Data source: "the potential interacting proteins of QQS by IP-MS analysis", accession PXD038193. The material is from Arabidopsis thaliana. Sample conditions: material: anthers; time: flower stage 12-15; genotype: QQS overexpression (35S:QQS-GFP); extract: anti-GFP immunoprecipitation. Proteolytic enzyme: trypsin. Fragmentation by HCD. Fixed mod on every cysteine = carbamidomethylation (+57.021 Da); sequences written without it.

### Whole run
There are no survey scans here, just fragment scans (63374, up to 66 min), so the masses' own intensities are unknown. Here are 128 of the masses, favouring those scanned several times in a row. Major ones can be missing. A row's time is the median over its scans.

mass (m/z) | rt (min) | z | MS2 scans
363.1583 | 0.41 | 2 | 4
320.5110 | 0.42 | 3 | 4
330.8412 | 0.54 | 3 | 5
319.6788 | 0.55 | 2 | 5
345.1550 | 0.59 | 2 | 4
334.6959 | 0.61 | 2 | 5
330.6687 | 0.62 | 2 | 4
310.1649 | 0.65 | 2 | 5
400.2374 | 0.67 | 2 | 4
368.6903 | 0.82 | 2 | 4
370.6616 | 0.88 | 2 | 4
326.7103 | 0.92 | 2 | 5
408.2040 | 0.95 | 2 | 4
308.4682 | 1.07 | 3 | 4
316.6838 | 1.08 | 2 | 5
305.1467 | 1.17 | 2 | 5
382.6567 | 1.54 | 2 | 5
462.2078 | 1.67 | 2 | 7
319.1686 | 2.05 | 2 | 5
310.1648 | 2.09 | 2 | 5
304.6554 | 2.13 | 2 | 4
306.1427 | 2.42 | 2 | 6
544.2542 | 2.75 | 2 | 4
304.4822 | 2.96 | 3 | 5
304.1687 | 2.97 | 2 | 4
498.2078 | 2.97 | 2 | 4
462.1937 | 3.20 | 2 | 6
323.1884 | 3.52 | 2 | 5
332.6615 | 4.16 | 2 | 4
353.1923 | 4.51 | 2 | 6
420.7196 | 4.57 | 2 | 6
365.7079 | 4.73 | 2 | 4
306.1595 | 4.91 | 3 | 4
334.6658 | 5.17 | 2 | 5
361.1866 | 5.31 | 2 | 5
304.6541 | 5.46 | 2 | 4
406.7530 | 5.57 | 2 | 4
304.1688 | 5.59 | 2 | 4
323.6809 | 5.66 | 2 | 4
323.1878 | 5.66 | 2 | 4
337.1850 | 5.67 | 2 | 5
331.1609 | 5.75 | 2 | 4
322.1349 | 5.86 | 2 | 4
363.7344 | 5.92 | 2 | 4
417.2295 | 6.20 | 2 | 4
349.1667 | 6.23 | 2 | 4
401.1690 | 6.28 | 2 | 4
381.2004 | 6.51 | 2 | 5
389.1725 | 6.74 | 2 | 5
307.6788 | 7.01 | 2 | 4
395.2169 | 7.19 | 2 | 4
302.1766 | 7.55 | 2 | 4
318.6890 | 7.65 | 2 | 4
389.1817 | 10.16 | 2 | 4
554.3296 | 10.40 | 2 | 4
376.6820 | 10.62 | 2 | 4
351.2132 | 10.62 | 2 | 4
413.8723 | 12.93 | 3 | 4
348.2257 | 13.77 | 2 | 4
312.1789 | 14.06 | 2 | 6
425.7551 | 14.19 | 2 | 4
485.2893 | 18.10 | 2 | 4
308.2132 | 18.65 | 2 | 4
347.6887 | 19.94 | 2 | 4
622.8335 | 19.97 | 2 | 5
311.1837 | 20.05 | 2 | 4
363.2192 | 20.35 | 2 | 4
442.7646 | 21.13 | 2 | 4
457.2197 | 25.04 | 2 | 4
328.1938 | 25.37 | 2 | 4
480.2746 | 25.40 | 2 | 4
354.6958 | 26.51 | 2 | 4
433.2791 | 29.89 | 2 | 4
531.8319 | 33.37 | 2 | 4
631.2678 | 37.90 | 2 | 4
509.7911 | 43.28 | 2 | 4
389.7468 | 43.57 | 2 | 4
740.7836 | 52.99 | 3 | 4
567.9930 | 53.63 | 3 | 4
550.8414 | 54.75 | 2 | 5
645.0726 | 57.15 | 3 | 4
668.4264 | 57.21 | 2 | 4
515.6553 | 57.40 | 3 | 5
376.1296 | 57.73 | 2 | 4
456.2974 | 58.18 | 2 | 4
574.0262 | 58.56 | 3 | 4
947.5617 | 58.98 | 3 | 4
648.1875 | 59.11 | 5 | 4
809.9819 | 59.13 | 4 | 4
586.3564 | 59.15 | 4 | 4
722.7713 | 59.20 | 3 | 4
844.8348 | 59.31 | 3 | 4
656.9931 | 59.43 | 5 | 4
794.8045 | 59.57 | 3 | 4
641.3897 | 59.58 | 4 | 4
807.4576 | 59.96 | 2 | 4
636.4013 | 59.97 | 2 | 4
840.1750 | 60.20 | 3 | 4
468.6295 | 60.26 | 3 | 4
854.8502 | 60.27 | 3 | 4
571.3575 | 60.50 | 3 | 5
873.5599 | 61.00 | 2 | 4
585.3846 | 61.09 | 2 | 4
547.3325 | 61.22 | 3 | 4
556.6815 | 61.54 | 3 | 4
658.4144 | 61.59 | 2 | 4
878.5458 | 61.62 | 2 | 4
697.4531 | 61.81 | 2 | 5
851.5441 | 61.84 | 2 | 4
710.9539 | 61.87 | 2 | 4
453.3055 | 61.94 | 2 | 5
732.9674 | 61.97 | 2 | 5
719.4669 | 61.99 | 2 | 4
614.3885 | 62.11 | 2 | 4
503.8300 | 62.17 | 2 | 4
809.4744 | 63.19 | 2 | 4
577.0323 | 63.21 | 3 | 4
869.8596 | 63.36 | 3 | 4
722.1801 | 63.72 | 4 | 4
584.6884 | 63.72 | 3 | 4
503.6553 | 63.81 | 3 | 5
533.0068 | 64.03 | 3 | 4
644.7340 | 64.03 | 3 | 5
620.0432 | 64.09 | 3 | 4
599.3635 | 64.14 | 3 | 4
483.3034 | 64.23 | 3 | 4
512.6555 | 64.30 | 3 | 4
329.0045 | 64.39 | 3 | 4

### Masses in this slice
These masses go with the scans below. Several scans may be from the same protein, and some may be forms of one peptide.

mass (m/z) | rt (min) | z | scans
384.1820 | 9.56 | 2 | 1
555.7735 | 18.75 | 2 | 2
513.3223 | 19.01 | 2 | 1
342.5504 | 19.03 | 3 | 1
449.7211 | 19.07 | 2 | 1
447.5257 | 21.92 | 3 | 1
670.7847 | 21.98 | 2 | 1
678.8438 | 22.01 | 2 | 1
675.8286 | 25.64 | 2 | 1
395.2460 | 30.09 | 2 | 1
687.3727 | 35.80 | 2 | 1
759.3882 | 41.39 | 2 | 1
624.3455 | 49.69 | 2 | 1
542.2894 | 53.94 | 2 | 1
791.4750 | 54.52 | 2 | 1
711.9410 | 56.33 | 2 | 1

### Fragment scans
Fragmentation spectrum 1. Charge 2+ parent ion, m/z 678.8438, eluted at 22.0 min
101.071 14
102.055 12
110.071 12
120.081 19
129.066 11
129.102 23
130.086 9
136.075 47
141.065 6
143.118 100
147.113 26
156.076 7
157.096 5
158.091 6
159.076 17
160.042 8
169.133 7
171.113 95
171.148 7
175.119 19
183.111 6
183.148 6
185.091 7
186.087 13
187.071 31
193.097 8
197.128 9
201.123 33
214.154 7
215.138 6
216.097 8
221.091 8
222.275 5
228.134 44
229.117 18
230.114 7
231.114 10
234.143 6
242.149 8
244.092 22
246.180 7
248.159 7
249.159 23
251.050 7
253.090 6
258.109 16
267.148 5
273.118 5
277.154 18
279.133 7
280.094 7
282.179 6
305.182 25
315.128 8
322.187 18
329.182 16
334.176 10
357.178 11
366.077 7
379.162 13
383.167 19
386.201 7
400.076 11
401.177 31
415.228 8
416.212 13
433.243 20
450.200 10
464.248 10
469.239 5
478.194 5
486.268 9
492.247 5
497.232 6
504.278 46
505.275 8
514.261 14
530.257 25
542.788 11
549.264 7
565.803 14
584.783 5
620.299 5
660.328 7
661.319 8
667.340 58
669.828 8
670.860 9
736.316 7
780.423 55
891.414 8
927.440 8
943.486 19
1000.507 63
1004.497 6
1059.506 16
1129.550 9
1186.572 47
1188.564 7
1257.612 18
Top candidate: VAGEGYLYAQGTK
Confidence: 99%
Source protein: Riboflavin biosynthesis protein PYRR, chloroplastic (PYRR, Q9STY4)
Fragment matches: 147.113 y1, 248.159 y2, 305.182 y3, 433.243 y4, 504.278 y5, 667.340 y6, 334.176 y6++, 780.423 y7, 943.486 y8, 1000.507 y9, 1129.550 y10, 1186.572 y11, 1257.612 y12, 171.113 b2, 228.134 b3, 357.178 b4, 129.102 y1-H2O, 130.086 y1-NH3, 415.228 y4-H2O, 416.212 y4-NH3, 486.268 y5-H2O, 492.247 y9-NH3++, 584.783 y11-H2O++, 620.299 y12-H2O++, 143.118 a2, 329.182 a4, 129.066 int(AG), 141.065 int(GT-H2O), 158.091 int(QG-CO), 159.076 int(GT), 186.087 int(QG), 187.071 int(GE), 193.097 int(GY-CO), 221.091 int(GY), 244.092 int(GEG), 249.159 int(YL-CO), 258.109 int(AGE), 277.154 int(YL), 315.128 int(AGEG), 101.071 imm(Q), 102.055 imm(E), 136.075 imm(Y)

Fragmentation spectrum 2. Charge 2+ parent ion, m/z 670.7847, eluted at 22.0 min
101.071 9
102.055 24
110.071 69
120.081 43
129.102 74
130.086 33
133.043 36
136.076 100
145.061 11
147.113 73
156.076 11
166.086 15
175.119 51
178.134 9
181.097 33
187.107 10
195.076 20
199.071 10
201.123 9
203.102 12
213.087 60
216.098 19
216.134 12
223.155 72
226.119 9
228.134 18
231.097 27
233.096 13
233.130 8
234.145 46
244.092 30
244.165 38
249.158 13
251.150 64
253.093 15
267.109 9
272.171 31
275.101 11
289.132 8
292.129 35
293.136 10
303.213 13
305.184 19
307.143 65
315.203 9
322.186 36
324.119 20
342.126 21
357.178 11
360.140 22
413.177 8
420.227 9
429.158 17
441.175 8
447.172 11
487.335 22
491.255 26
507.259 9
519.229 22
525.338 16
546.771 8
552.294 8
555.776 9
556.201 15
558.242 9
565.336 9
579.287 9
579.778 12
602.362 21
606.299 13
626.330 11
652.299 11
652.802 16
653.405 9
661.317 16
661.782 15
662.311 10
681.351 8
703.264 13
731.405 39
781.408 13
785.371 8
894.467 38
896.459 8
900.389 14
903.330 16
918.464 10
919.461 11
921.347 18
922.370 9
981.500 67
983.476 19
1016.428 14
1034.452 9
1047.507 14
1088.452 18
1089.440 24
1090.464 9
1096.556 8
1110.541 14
Top candidate: TSDHDFMSICK
Confidence: 50%
Other contenders: TSDHDFMSLCK - 50%
Source protein: Probable glycerol-3-phosphate acyltransferase 8 (GPAT8, Q5XF03) (or a close relative)
Fragment matches (best match): 147.113 y1, 307.143 y2, 420.227 y3, 507.259 y4, 785.371 y6, 900.389 y7, 519.229 y8++, 441.175 b4, 556.201 b5, 703.264 b6, 921.347 b8, 129.102 y1-H2O, 130.086 y1-NH3, 289.132 y2-H2O, 903.330 b8-H2O, 1016.428 b9-H2O, 413.177 a4, 661.782 p-H2O++, 110.071 imm(H), 120.081 imm(F), 133.043 imm(C(cam))

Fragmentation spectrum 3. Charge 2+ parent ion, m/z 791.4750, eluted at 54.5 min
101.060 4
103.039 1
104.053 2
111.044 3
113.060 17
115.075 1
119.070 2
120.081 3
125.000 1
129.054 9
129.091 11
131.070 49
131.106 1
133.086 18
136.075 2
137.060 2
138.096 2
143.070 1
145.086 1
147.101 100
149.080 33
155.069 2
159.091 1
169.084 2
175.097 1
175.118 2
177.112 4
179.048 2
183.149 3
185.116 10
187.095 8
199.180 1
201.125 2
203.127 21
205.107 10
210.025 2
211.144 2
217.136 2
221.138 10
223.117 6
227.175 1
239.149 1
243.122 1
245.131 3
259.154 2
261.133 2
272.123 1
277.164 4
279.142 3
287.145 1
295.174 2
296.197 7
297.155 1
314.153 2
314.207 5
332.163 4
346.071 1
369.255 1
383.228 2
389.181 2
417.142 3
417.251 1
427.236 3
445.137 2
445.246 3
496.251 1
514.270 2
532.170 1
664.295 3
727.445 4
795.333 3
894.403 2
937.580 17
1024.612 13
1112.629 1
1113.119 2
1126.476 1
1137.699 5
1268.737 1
Top candidate: LSLMLSPIPAVALTR
Confidence: 90%
Source protein: Probable glycerol-3-phosphate acyltransferase 8 (GPAT8, Q5XF03) (or a close relative)
Fragment matches: 175.118 y1, 727.445 y7, 937.580 y9, 1024.612 y10, 1137.699 y11, 1268.737 y12, 201.125 b2, 314.207 b3, 445.246 b4, 296.197 b3-H2O, 427.236 b4-H2O, 417.251 a4, 104.053 imm(M)

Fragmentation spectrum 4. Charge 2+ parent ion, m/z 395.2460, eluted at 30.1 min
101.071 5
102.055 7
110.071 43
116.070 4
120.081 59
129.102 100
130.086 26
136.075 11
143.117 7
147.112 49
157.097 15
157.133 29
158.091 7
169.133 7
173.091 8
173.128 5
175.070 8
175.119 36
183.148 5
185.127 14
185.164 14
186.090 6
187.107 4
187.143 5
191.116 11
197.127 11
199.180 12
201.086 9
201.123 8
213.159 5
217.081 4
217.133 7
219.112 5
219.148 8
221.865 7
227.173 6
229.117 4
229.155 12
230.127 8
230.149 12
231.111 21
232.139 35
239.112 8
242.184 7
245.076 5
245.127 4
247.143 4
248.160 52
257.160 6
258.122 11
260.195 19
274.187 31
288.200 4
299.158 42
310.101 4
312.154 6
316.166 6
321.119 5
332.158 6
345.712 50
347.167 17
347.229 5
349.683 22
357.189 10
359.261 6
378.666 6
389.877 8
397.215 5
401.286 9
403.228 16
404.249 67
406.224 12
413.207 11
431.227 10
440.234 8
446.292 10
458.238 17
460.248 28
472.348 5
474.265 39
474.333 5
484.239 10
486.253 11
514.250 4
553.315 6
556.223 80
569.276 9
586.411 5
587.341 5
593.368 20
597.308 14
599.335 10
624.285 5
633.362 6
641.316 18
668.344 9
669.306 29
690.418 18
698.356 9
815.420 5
Top candidate: VPFSVLK
Confidence: 99%
Source protein: Riboflavin biosynthesis protein PYRR, chloroplastic (PYRR, Q9STY4)
Fragment matches: 147.112 y1, 260.195 y2, 359.261 y3, 446.292 y4, 593.368 y5, 690.418 y6, 345.712 y6++, 197.127 b2, 431.227 b4, 129.102 y1-H2O, 130.086 y1-NH3, 242.184 y2-H2O, 169.133 a2, 120.081 imm(F)

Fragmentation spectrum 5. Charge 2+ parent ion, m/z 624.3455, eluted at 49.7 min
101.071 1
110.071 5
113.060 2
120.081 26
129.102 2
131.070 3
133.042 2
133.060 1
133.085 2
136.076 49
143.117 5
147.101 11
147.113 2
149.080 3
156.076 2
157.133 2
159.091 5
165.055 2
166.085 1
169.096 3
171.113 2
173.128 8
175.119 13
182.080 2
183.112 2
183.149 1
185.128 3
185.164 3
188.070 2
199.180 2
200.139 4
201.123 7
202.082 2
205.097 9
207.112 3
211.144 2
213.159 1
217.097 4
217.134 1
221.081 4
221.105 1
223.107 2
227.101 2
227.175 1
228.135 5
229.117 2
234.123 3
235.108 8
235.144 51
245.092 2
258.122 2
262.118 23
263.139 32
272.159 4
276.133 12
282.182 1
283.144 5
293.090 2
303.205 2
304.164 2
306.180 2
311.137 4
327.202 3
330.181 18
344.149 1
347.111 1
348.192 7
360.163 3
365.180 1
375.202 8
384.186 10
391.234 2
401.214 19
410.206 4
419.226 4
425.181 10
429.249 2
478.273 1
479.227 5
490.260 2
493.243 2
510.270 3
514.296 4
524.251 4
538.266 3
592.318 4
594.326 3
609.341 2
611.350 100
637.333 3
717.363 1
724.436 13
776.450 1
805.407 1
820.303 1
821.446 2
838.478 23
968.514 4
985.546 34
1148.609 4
Top candidate: VYFNLPLPER
Confidence: 99%
Source protein: Probable glycerol-3-phosphate acyltransferase 8 (GPAT8, Q5XF03) (or a close relative)
Fragment matches: 175.119 y1, 304.164 y2, 401.214 y3, 514.296 y4, 611.350 y5, 306.180 y5++, 724.436 y6, 838.478 y7, 985.546 y8, 1148.609 y9, 263.139 b2, 410.206 b3, 524.251 b4, 637.333 b5, 384.186 y3-NH3, 594.326 y5-NH3, 821.446 y7-NH3, 968.514 y8-NH3, 717.363 b6-NH3, 235.144 a2, 609.341 a5, 183.149 int(LP-CO), 200.139 int(NL-CO), 211.144 int(LP), 227.101 int(PE), 228.135 int(NL), 234.123 int(FN-CO), 262.118 int(FN), 283.144 int(YF-CO), 311.137 int(YF), 375.202 int(FNL), 425.181 int(YFN), 538.266 int(YFNL), 120.081 imm(F), 136.076 imm(Y)

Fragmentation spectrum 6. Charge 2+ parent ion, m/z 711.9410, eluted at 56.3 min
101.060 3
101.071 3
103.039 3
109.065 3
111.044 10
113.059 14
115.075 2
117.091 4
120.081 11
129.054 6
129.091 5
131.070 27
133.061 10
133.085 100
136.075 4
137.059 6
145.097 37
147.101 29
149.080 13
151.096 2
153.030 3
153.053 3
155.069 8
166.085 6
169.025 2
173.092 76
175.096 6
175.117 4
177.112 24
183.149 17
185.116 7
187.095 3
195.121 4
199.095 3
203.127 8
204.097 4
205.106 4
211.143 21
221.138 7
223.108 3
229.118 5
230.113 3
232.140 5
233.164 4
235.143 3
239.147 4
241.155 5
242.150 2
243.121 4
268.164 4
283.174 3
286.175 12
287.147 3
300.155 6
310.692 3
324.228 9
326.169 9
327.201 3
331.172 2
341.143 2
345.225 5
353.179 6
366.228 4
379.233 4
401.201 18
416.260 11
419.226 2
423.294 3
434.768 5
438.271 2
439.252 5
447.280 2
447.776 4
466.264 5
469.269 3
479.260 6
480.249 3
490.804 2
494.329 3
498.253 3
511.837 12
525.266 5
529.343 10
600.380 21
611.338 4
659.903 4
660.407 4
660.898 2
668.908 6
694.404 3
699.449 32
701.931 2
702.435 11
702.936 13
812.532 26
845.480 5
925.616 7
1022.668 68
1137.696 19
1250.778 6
Top candidate: TALDPIIVAIALGR
Confidence: 99%
Source protein: Probable glycerol-3-phosphate acyltransferase 8 (GPAT8, Q5XF03)
Fragment matches: 175.117 y1, 232.140 y2, 345.225 y3, 416.260 y4, 529.343 y5, 600.380 y6, 699.449 y7, 812.532 y8, 925.616 y9, 1022.668 y10, 511.837 y10++, 1137.696 y11, 1250.778 y12, 173.092 b2, 286.175 b3, 401.201 b4, 498.253 b5, 611.338 b6, 268.164 b3-H2O, 145.097 a2, 702.936 p-H2O++, 183.149 int(PI-CO), 211.143 int(PI), 229.118 int(LD), 242.150 int(ALG), 300.155 int(ALD), 324.228 int(PII), 326.169 int(LDP), 423.294 int(PIIV), 439.252 int(LDPI), 494.329 int(PIIVA)

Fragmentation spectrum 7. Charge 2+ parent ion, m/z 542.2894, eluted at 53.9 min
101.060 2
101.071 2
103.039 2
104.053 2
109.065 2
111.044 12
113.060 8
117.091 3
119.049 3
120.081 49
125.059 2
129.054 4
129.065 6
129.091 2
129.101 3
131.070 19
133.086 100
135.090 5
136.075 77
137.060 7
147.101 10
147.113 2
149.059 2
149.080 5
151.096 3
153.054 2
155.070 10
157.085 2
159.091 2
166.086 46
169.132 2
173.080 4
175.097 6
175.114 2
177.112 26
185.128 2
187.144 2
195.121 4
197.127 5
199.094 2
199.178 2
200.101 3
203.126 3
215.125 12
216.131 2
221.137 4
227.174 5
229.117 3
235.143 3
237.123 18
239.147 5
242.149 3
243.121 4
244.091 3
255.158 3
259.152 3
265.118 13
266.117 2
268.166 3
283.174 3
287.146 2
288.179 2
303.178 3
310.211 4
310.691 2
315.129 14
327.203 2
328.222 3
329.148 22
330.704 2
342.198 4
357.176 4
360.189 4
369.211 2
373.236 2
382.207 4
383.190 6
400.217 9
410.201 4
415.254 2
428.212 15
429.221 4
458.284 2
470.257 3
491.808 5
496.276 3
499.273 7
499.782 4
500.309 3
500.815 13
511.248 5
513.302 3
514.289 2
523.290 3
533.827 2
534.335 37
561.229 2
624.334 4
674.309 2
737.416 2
Top candidate: AGADIILTYF
Confidence: 95%
Source protein: Delta-aminolevulinic acid dehydratase 1, chloroplastic (HEMB1, Q9SFH9) (or a close relative)
Fragment matches: 166.086 y1, 329.148 y2, 129.065 b2, 200.101 b3, 315.129 b4, 428.212 b5, 410.201 b5-H2O, 523.290 b6-H2O, 737.416 b8-H2O, 101.071 a2, 400.217 a5, 244.091 int(GAD), 310.211 int(ILT-H2O), 328.222 int(ILT), 357.176 int(GADI), 120.081 imm(F), 136.075 imm(Y)

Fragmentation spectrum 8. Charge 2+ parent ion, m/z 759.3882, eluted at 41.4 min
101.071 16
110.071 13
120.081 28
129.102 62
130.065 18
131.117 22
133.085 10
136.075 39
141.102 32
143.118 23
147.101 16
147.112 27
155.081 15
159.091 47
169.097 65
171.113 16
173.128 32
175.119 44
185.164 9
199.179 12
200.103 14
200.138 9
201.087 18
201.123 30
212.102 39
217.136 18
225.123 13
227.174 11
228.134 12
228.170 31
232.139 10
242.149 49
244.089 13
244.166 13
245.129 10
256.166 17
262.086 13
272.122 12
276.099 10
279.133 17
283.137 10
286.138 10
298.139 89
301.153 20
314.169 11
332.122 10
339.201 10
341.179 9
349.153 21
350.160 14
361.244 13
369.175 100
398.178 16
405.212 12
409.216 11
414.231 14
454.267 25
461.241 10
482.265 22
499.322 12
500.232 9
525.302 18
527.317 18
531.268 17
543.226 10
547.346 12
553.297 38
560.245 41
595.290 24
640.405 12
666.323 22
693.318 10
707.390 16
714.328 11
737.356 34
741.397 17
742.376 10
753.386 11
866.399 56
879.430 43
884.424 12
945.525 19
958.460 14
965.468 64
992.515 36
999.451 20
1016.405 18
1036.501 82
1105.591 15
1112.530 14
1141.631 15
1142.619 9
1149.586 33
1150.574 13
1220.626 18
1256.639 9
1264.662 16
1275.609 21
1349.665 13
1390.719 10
Top candidate: PAEALAVEAAGEFSR
Confidence: 90%
Source protein: Riboflavin biosynthesis protein PYRR, chloroplastic (PYRR, Q9STY4)
Fragment matches: 175.119 y1, 409.216 y3, 666.323 y6, 737.356 y7, 866.399 y8, 965.468 y9, 1036.501 y10, 1149.586 y11, 1220.626 y12, 1349.665 y13, 169.097 b2, 298.139 b3, 369.175 b4, 482.265 b5, 553.297 b6, 141.102 a2, 341.179 a4, 454.267 a5, 525.302 a6, 200.103 int(AAG), 256.166 int(ALA), 272.122 int(AEA), 314.169 int(EAL), 120.081 imm(F)

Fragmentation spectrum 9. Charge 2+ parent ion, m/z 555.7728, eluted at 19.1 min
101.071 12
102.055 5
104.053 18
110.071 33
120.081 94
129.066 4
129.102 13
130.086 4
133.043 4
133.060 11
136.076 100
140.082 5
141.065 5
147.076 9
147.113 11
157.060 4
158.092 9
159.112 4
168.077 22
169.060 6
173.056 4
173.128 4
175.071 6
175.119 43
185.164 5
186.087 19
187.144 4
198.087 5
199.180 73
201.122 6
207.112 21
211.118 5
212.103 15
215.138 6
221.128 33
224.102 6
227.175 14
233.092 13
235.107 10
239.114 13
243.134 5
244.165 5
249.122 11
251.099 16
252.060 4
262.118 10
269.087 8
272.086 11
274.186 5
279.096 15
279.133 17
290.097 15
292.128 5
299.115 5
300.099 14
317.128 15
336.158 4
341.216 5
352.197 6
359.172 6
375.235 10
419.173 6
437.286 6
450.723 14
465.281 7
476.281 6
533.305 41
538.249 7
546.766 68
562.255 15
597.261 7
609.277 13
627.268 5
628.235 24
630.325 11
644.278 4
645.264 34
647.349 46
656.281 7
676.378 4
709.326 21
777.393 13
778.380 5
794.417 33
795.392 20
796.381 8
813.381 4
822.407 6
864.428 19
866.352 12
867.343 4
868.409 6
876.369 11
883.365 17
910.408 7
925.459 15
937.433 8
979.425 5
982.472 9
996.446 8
Top candidate: QGMFNGTTVR
Confidence: 99%
Source protein: Probable glycerol-3-phosphate acyltransferase 8 (GPAT8, Q5XF03) (or a close relative)
Fragment matches: 175.119 y1, 274.186 y2, 375.235 y3, 476.281 y4, 533.305 y5, 647.349 y6, 794.417 y7, 925.459 y8, 982.472 y9, 186.087 b2, 317.128 b3, 630.325 y6-NH3, 777.393 y7-NH3, 168.077 b2-H2O, 169.060 b2-NH3, 299.115 b3-H2O, 300.099 b3-NH3, 101.071 a1, 158.092 a2, 546.766 p-H2O++, 104.053 imm(M), 120.081 imm(F)
Probable second peptide in the scan: SSDLFNTGDR/2 at m/z 556.26, with 175.071 b2, 290.097 b3, 562.255 y5, 709.326 y6, 822.407 y7, 937.433 y8

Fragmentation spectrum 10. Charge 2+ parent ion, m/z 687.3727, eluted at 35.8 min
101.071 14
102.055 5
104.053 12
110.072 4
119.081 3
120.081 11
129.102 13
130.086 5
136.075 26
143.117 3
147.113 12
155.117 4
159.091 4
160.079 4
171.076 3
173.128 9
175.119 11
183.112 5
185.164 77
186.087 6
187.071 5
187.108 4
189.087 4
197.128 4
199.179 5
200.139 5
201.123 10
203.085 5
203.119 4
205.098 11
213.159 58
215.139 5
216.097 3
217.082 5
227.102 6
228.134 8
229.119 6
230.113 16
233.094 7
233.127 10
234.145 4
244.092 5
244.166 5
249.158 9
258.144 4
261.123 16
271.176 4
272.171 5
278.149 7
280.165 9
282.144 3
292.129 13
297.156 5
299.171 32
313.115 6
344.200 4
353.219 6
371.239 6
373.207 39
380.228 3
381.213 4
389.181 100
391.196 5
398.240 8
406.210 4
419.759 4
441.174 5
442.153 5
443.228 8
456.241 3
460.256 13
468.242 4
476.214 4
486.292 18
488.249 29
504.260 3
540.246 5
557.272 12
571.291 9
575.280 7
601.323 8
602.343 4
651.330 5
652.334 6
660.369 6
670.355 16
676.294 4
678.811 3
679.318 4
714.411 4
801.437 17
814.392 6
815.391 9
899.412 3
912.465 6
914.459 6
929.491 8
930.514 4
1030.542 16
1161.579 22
Top candidate: IVMTQSLDLPEK
Confidence: 99%
Source protein: Riboflavin biosynthesis protein PYRR, chloroplastic (PYRR, Q9STY4)
Fragment matches: 147.113 y1, 373.207 y3, 486.292 y4, 601.323 y5, 801.437 y7, 929.491 y8, 1030.542 y9, 1161.579 y10, 213.159 b2, 344.200 b3, 129.102 y1-H2O, 130.086 y1-NH3, 258.144 y2-H2O, 912.465 y8-NH3, 456.241 y8-H2O++, 185.164 a2, 101.071 imm(Q), 102.055 imm(E), 104.053 imm(M)

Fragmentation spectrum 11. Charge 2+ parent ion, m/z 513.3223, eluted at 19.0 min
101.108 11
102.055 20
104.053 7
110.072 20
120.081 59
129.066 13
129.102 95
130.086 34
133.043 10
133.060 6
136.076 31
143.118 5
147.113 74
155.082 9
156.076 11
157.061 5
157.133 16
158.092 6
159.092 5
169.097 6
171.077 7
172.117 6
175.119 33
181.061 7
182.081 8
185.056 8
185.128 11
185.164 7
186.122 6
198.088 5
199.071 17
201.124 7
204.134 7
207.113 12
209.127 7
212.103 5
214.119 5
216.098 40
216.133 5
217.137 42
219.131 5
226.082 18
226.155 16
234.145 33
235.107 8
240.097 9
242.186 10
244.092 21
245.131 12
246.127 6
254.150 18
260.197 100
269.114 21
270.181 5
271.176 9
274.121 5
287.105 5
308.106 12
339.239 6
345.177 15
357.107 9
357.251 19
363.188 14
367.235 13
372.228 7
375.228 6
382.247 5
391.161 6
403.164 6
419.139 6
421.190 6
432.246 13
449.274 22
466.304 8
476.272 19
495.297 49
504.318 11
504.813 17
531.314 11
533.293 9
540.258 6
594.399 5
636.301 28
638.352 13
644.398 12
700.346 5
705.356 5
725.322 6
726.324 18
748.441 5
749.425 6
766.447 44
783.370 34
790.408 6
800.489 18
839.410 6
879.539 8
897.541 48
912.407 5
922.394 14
Top candidate: KPGVLVGDLK
Confidence: 99%
Source protein: Probable glycerol-3-phosphate acyltransferase 8 (GPAT8, Q5XF03) (or a close relative)
Fragment matches: 147.113 y1, 260.197 y2, 375.228 y3, 432.246 y4, 531.314 y5, 644.398 y6, 800.489 y8, 897.541 y9, 449.274 y9++, 226.155 b2, 382.247 b4, 594.399 b6, 766.447 b8, 879.539 b9, 129.102 y1-H2O, 130.086 y1-NH3, 242.186 y2-H2O, 209.127 b2-NH3, 748.441 b8-H2O, 749.425 b8-NH3, 101.108 a1, 504.318 p-H2O++, 504.813 p-NH3++, 254.150 int(PGV), 270.181 int(GVL), 367.235 int(PGVL), 466.304 int(PGVLV)

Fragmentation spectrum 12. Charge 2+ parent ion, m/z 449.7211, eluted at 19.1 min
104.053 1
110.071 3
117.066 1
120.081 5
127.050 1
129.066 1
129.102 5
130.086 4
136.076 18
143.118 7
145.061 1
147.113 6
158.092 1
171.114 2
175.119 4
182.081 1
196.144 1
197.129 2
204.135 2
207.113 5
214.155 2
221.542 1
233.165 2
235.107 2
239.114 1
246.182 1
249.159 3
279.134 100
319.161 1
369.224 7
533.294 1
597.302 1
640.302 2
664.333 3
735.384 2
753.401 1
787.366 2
Top candidate: YAMTLDGK
Confidence: 99%
Source protein: Riboflavin biosynthesis protein PYRR, chloroplastic (PYRR, Q9STY4)
Fragment matches: 147.113 y1, 204.135 y2, 319.161 y3, 533.294 y5, 664.333 y6, 235.107 b2, 129.102 y1-H2O, 130.086 y1-NH3, 207.113 a2, 104.053 imm(M), 136.076 imm(Y)

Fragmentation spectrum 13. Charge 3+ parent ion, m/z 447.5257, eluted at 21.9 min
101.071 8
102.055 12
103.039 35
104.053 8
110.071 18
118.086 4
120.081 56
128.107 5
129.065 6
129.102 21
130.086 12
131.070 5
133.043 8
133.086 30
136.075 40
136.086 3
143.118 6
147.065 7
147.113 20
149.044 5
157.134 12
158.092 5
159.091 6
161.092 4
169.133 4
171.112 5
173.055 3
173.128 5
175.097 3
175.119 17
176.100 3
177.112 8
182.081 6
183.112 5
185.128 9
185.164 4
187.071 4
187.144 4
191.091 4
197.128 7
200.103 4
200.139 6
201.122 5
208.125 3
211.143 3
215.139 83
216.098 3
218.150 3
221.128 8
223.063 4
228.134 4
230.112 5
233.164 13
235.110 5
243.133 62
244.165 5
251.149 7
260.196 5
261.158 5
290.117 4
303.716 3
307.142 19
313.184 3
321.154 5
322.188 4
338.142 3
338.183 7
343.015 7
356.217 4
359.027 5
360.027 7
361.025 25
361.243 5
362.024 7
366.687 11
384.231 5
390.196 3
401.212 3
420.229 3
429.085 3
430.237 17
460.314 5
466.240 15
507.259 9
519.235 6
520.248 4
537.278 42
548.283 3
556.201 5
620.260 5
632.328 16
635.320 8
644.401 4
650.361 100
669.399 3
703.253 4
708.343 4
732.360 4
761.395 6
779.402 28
Top candidate: TSDHDFMSICK
Confidence: 50%
Other contenders: TSDHDFMSLCK - 50%
Source protein: Probable glycerol-3-phosphate acyltransferase 8 (GPAT8, Q5XF03) (or a close relative)
Fragment matches (best match): 147.113 y1, 307.142 y2, 420.229 y3, 507.259 y4, 519.235 y8++, 620.260 y10++, 556.201 b5, 129.102 y1-H2O, 130.086 y1-NH3, 290.117 y2-NH3, 161.092 a2, 104.053 imm(M), 110.071 imm(H), 120.081 imm(F), 133.043 imm(C(cam))

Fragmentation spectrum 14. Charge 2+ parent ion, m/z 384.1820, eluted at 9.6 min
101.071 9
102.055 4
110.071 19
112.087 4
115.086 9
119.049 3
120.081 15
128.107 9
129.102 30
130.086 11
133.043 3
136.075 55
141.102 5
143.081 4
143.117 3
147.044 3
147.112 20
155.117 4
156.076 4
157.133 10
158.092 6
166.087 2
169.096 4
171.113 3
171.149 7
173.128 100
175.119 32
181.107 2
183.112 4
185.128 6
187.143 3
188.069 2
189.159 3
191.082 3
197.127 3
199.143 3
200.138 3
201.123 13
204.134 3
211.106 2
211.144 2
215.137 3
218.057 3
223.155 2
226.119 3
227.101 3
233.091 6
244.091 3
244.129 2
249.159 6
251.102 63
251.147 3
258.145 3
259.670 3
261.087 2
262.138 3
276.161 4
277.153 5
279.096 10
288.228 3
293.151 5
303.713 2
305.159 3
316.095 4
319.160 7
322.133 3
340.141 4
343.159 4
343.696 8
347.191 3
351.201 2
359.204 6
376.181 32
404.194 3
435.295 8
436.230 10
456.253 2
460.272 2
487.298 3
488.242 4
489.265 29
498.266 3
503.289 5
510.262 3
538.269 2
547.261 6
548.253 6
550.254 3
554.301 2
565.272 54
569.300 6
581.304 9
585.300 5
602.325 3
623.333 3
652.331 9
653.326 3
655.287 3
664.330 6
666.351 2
Top candidate: DYLGGDK
Confidence: 99%
Source protein: Probable glycerol-3-phosphate acyltransferase 8 (GPAT8, Q5XF03) (or a close relative)
Fragment matches: 147.112 y1, 262.138 y2, 319.160 y3, 376.181 y4, 489.265 y5, 652.331 y6, 279.096 b2, 129.102 y1-H2O, 130.086 y1-NH3, 244.129 y2-H2O, 261.087 b2-H2O, 251.102 a2, 343.159 int(LGGD), 136.075 imm(Y)

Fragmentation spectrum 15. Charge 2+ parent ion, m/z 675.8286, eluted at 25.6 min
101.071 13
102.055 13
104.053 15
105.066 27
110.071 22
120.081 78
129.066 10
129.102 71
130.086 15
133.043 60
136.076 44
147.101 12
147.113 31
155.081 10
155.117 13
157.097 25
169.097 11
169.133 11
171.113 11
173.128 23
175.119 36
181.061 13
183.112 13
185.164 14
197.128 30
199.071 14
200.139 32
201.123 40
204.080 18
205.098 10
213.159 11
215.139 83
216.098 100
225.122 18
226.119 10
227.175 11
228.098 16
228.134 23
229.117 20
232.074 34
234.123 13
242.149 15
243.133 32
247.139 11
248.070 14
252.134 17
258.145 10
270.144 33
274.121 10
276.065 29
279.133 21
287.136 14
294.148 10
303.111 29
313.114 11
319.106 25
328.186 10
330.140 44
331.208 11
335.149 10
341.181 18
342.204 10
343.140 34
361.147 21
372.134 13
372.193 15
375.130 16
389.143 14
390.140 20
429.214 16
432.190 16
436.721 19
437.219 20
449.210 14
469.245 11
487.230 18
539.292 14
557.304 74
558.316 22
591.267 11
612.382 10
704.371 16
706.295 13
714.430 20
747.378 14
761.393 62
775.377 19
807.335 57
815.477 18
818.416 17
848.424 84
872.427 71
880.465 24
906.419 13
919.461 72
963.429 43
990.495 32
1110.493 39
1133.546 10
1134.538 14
Top candidate: SQNFPPITECR isolated at M+2
Confidence: 90%
Source protein: Probable glycerol-3-phosphate acyltransferase 8 (GPAT8, Q5XF03)
Fragment matches: 175.119 y1, 335.149 y2, 775.377 y6, 872.427 y7, 436.721 y7++, 1133.546 y9, 216.098 b2, 330.140 b3, 199.071 b2-NH3, 313.114 b3-NH3, 101.071 imm(Q), 102.055 imm(E), 120.081 imm(F), 133.043 imm(C(cam)), 437.219 y7++ isotope

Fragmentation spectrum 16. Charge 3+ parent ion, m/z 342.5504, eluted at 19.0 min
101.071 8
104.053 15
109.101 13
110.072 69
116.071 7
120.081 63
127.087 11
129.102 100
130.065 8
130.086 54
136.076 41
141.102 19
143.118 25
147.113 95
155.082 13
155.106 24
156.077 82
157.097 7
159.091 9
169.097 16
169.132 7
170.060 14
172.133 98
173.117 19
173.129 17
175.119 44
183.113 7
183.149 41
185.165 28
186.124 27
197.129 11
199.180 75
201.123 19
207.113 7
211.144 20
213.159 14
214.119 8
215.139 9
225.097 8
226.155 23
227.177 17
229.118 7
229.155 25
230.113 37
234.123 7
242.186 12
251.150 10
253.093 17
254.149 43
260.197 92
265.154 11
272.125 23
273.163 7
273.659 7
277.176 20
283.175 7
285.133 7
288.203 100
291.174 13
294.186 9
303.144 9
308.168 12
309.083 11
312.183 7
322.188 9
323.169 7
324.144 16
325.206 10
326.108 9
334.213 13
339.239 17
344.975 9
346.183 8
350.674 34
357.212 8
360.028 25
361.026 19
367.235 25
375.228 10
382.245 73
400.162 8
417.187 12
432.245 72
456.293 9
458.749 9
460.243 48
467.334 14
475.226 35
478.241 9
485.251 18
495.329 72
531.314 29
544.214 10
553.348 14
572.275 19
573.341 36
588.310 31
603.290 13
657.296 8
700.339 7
Same neutral mass as scan 11, in a different charge state and at about the same time. Shared peaks include scan 11's b2, b4, y1, y2, y3, y4 and y5.
Top candidate: KPGVLVGDLK
Confidence: 99%
Source protein: Probable glycerol-3-phosphate acyltransferase 8 (GPAT8, Q5XF03) (or a close relative)
Fragment matches: 147.113 y1, 260.197 y2, 375.228 y3, 432.245 y4, 531.314 y5, 226.155 b2, 283.175 b3, 382.245 b4, 495.329 b5, 129.102 y1-H2O, 130.086 y1-NH3, 242.186 y2-H2O, 357.212 y3-H2O, 183.113 b4-NH3++, 467.334 a5, 254.149 int(PGV), 272.125 int(VGD), 367.235 int(PGVL)

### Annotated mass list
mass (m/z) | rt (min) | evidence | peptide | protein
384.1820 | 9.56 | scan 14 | DYLGGDK | GPAT8 (or a close relative)
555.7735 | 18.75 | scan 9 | QGMFNGTTVR | GPAT8 (or a close relative)
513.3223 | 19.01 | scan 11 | KPGVLVGDLK | GPAT8 (or a close relative)
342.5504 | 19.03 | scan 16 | KPGVLVGDLK | GPAT8 (or a close relative)
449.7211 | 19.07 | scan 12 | YAMTLDGK | PYRR
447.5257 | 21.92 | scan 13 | TSDHDFMSICK (I or L uncertain) | GPAT8 (or a close relative)
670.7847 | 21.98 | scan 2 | TSDHDFMSICK (I or L uncertain) | GPAT8 (or a close relative)
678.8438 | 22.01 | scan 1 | VAGEGYLYAQGTK | PYRR
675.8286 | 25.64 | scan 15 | SQNFPPITECR isolated at M+2 | GPAT8
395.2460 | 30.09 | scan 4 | VPFSVLK | PYRR
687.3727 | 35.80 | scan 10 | IVMTQSLDLPEK | PYRR
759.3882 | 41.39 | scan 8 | PAEALAVEAAGEFSR | PYRR
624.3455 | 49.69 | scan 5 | VYFNLPLPER | GPAT8 (or a close relative)
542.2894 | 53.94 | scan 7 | AGADIILTYF | HEMB1 (or a close relative)
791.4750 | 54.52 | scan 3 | LSLMLSPIPAVALTR | GPAT8 (or a close relative)
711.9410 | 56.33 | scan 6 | TALDPIIVAIALGR | GPAT8

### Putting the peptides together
- Scans 1, 4, 8, 10 and 12: 5 peptides of Riboflavin biosynthesis protein PYRR, chloroplastic (PYRR, Q9STY4). These scans cover residues 67-94, 185-199 and 256-267 of its 599 residues.
- Scans 2, 3, 5, 6, 9, 11, 13, 14, 15 and 16: 8 peptides of Probable glycerol-3-phosphate acyltransferase 8 (GPAT8, Q5XF03). These scans cover residues 7-17, 141-147, 168-177, 198-208, 265-274, 312-325, 337-351 and 406-415 of its 500 residues. 6 of the peptides could also come from a close relative.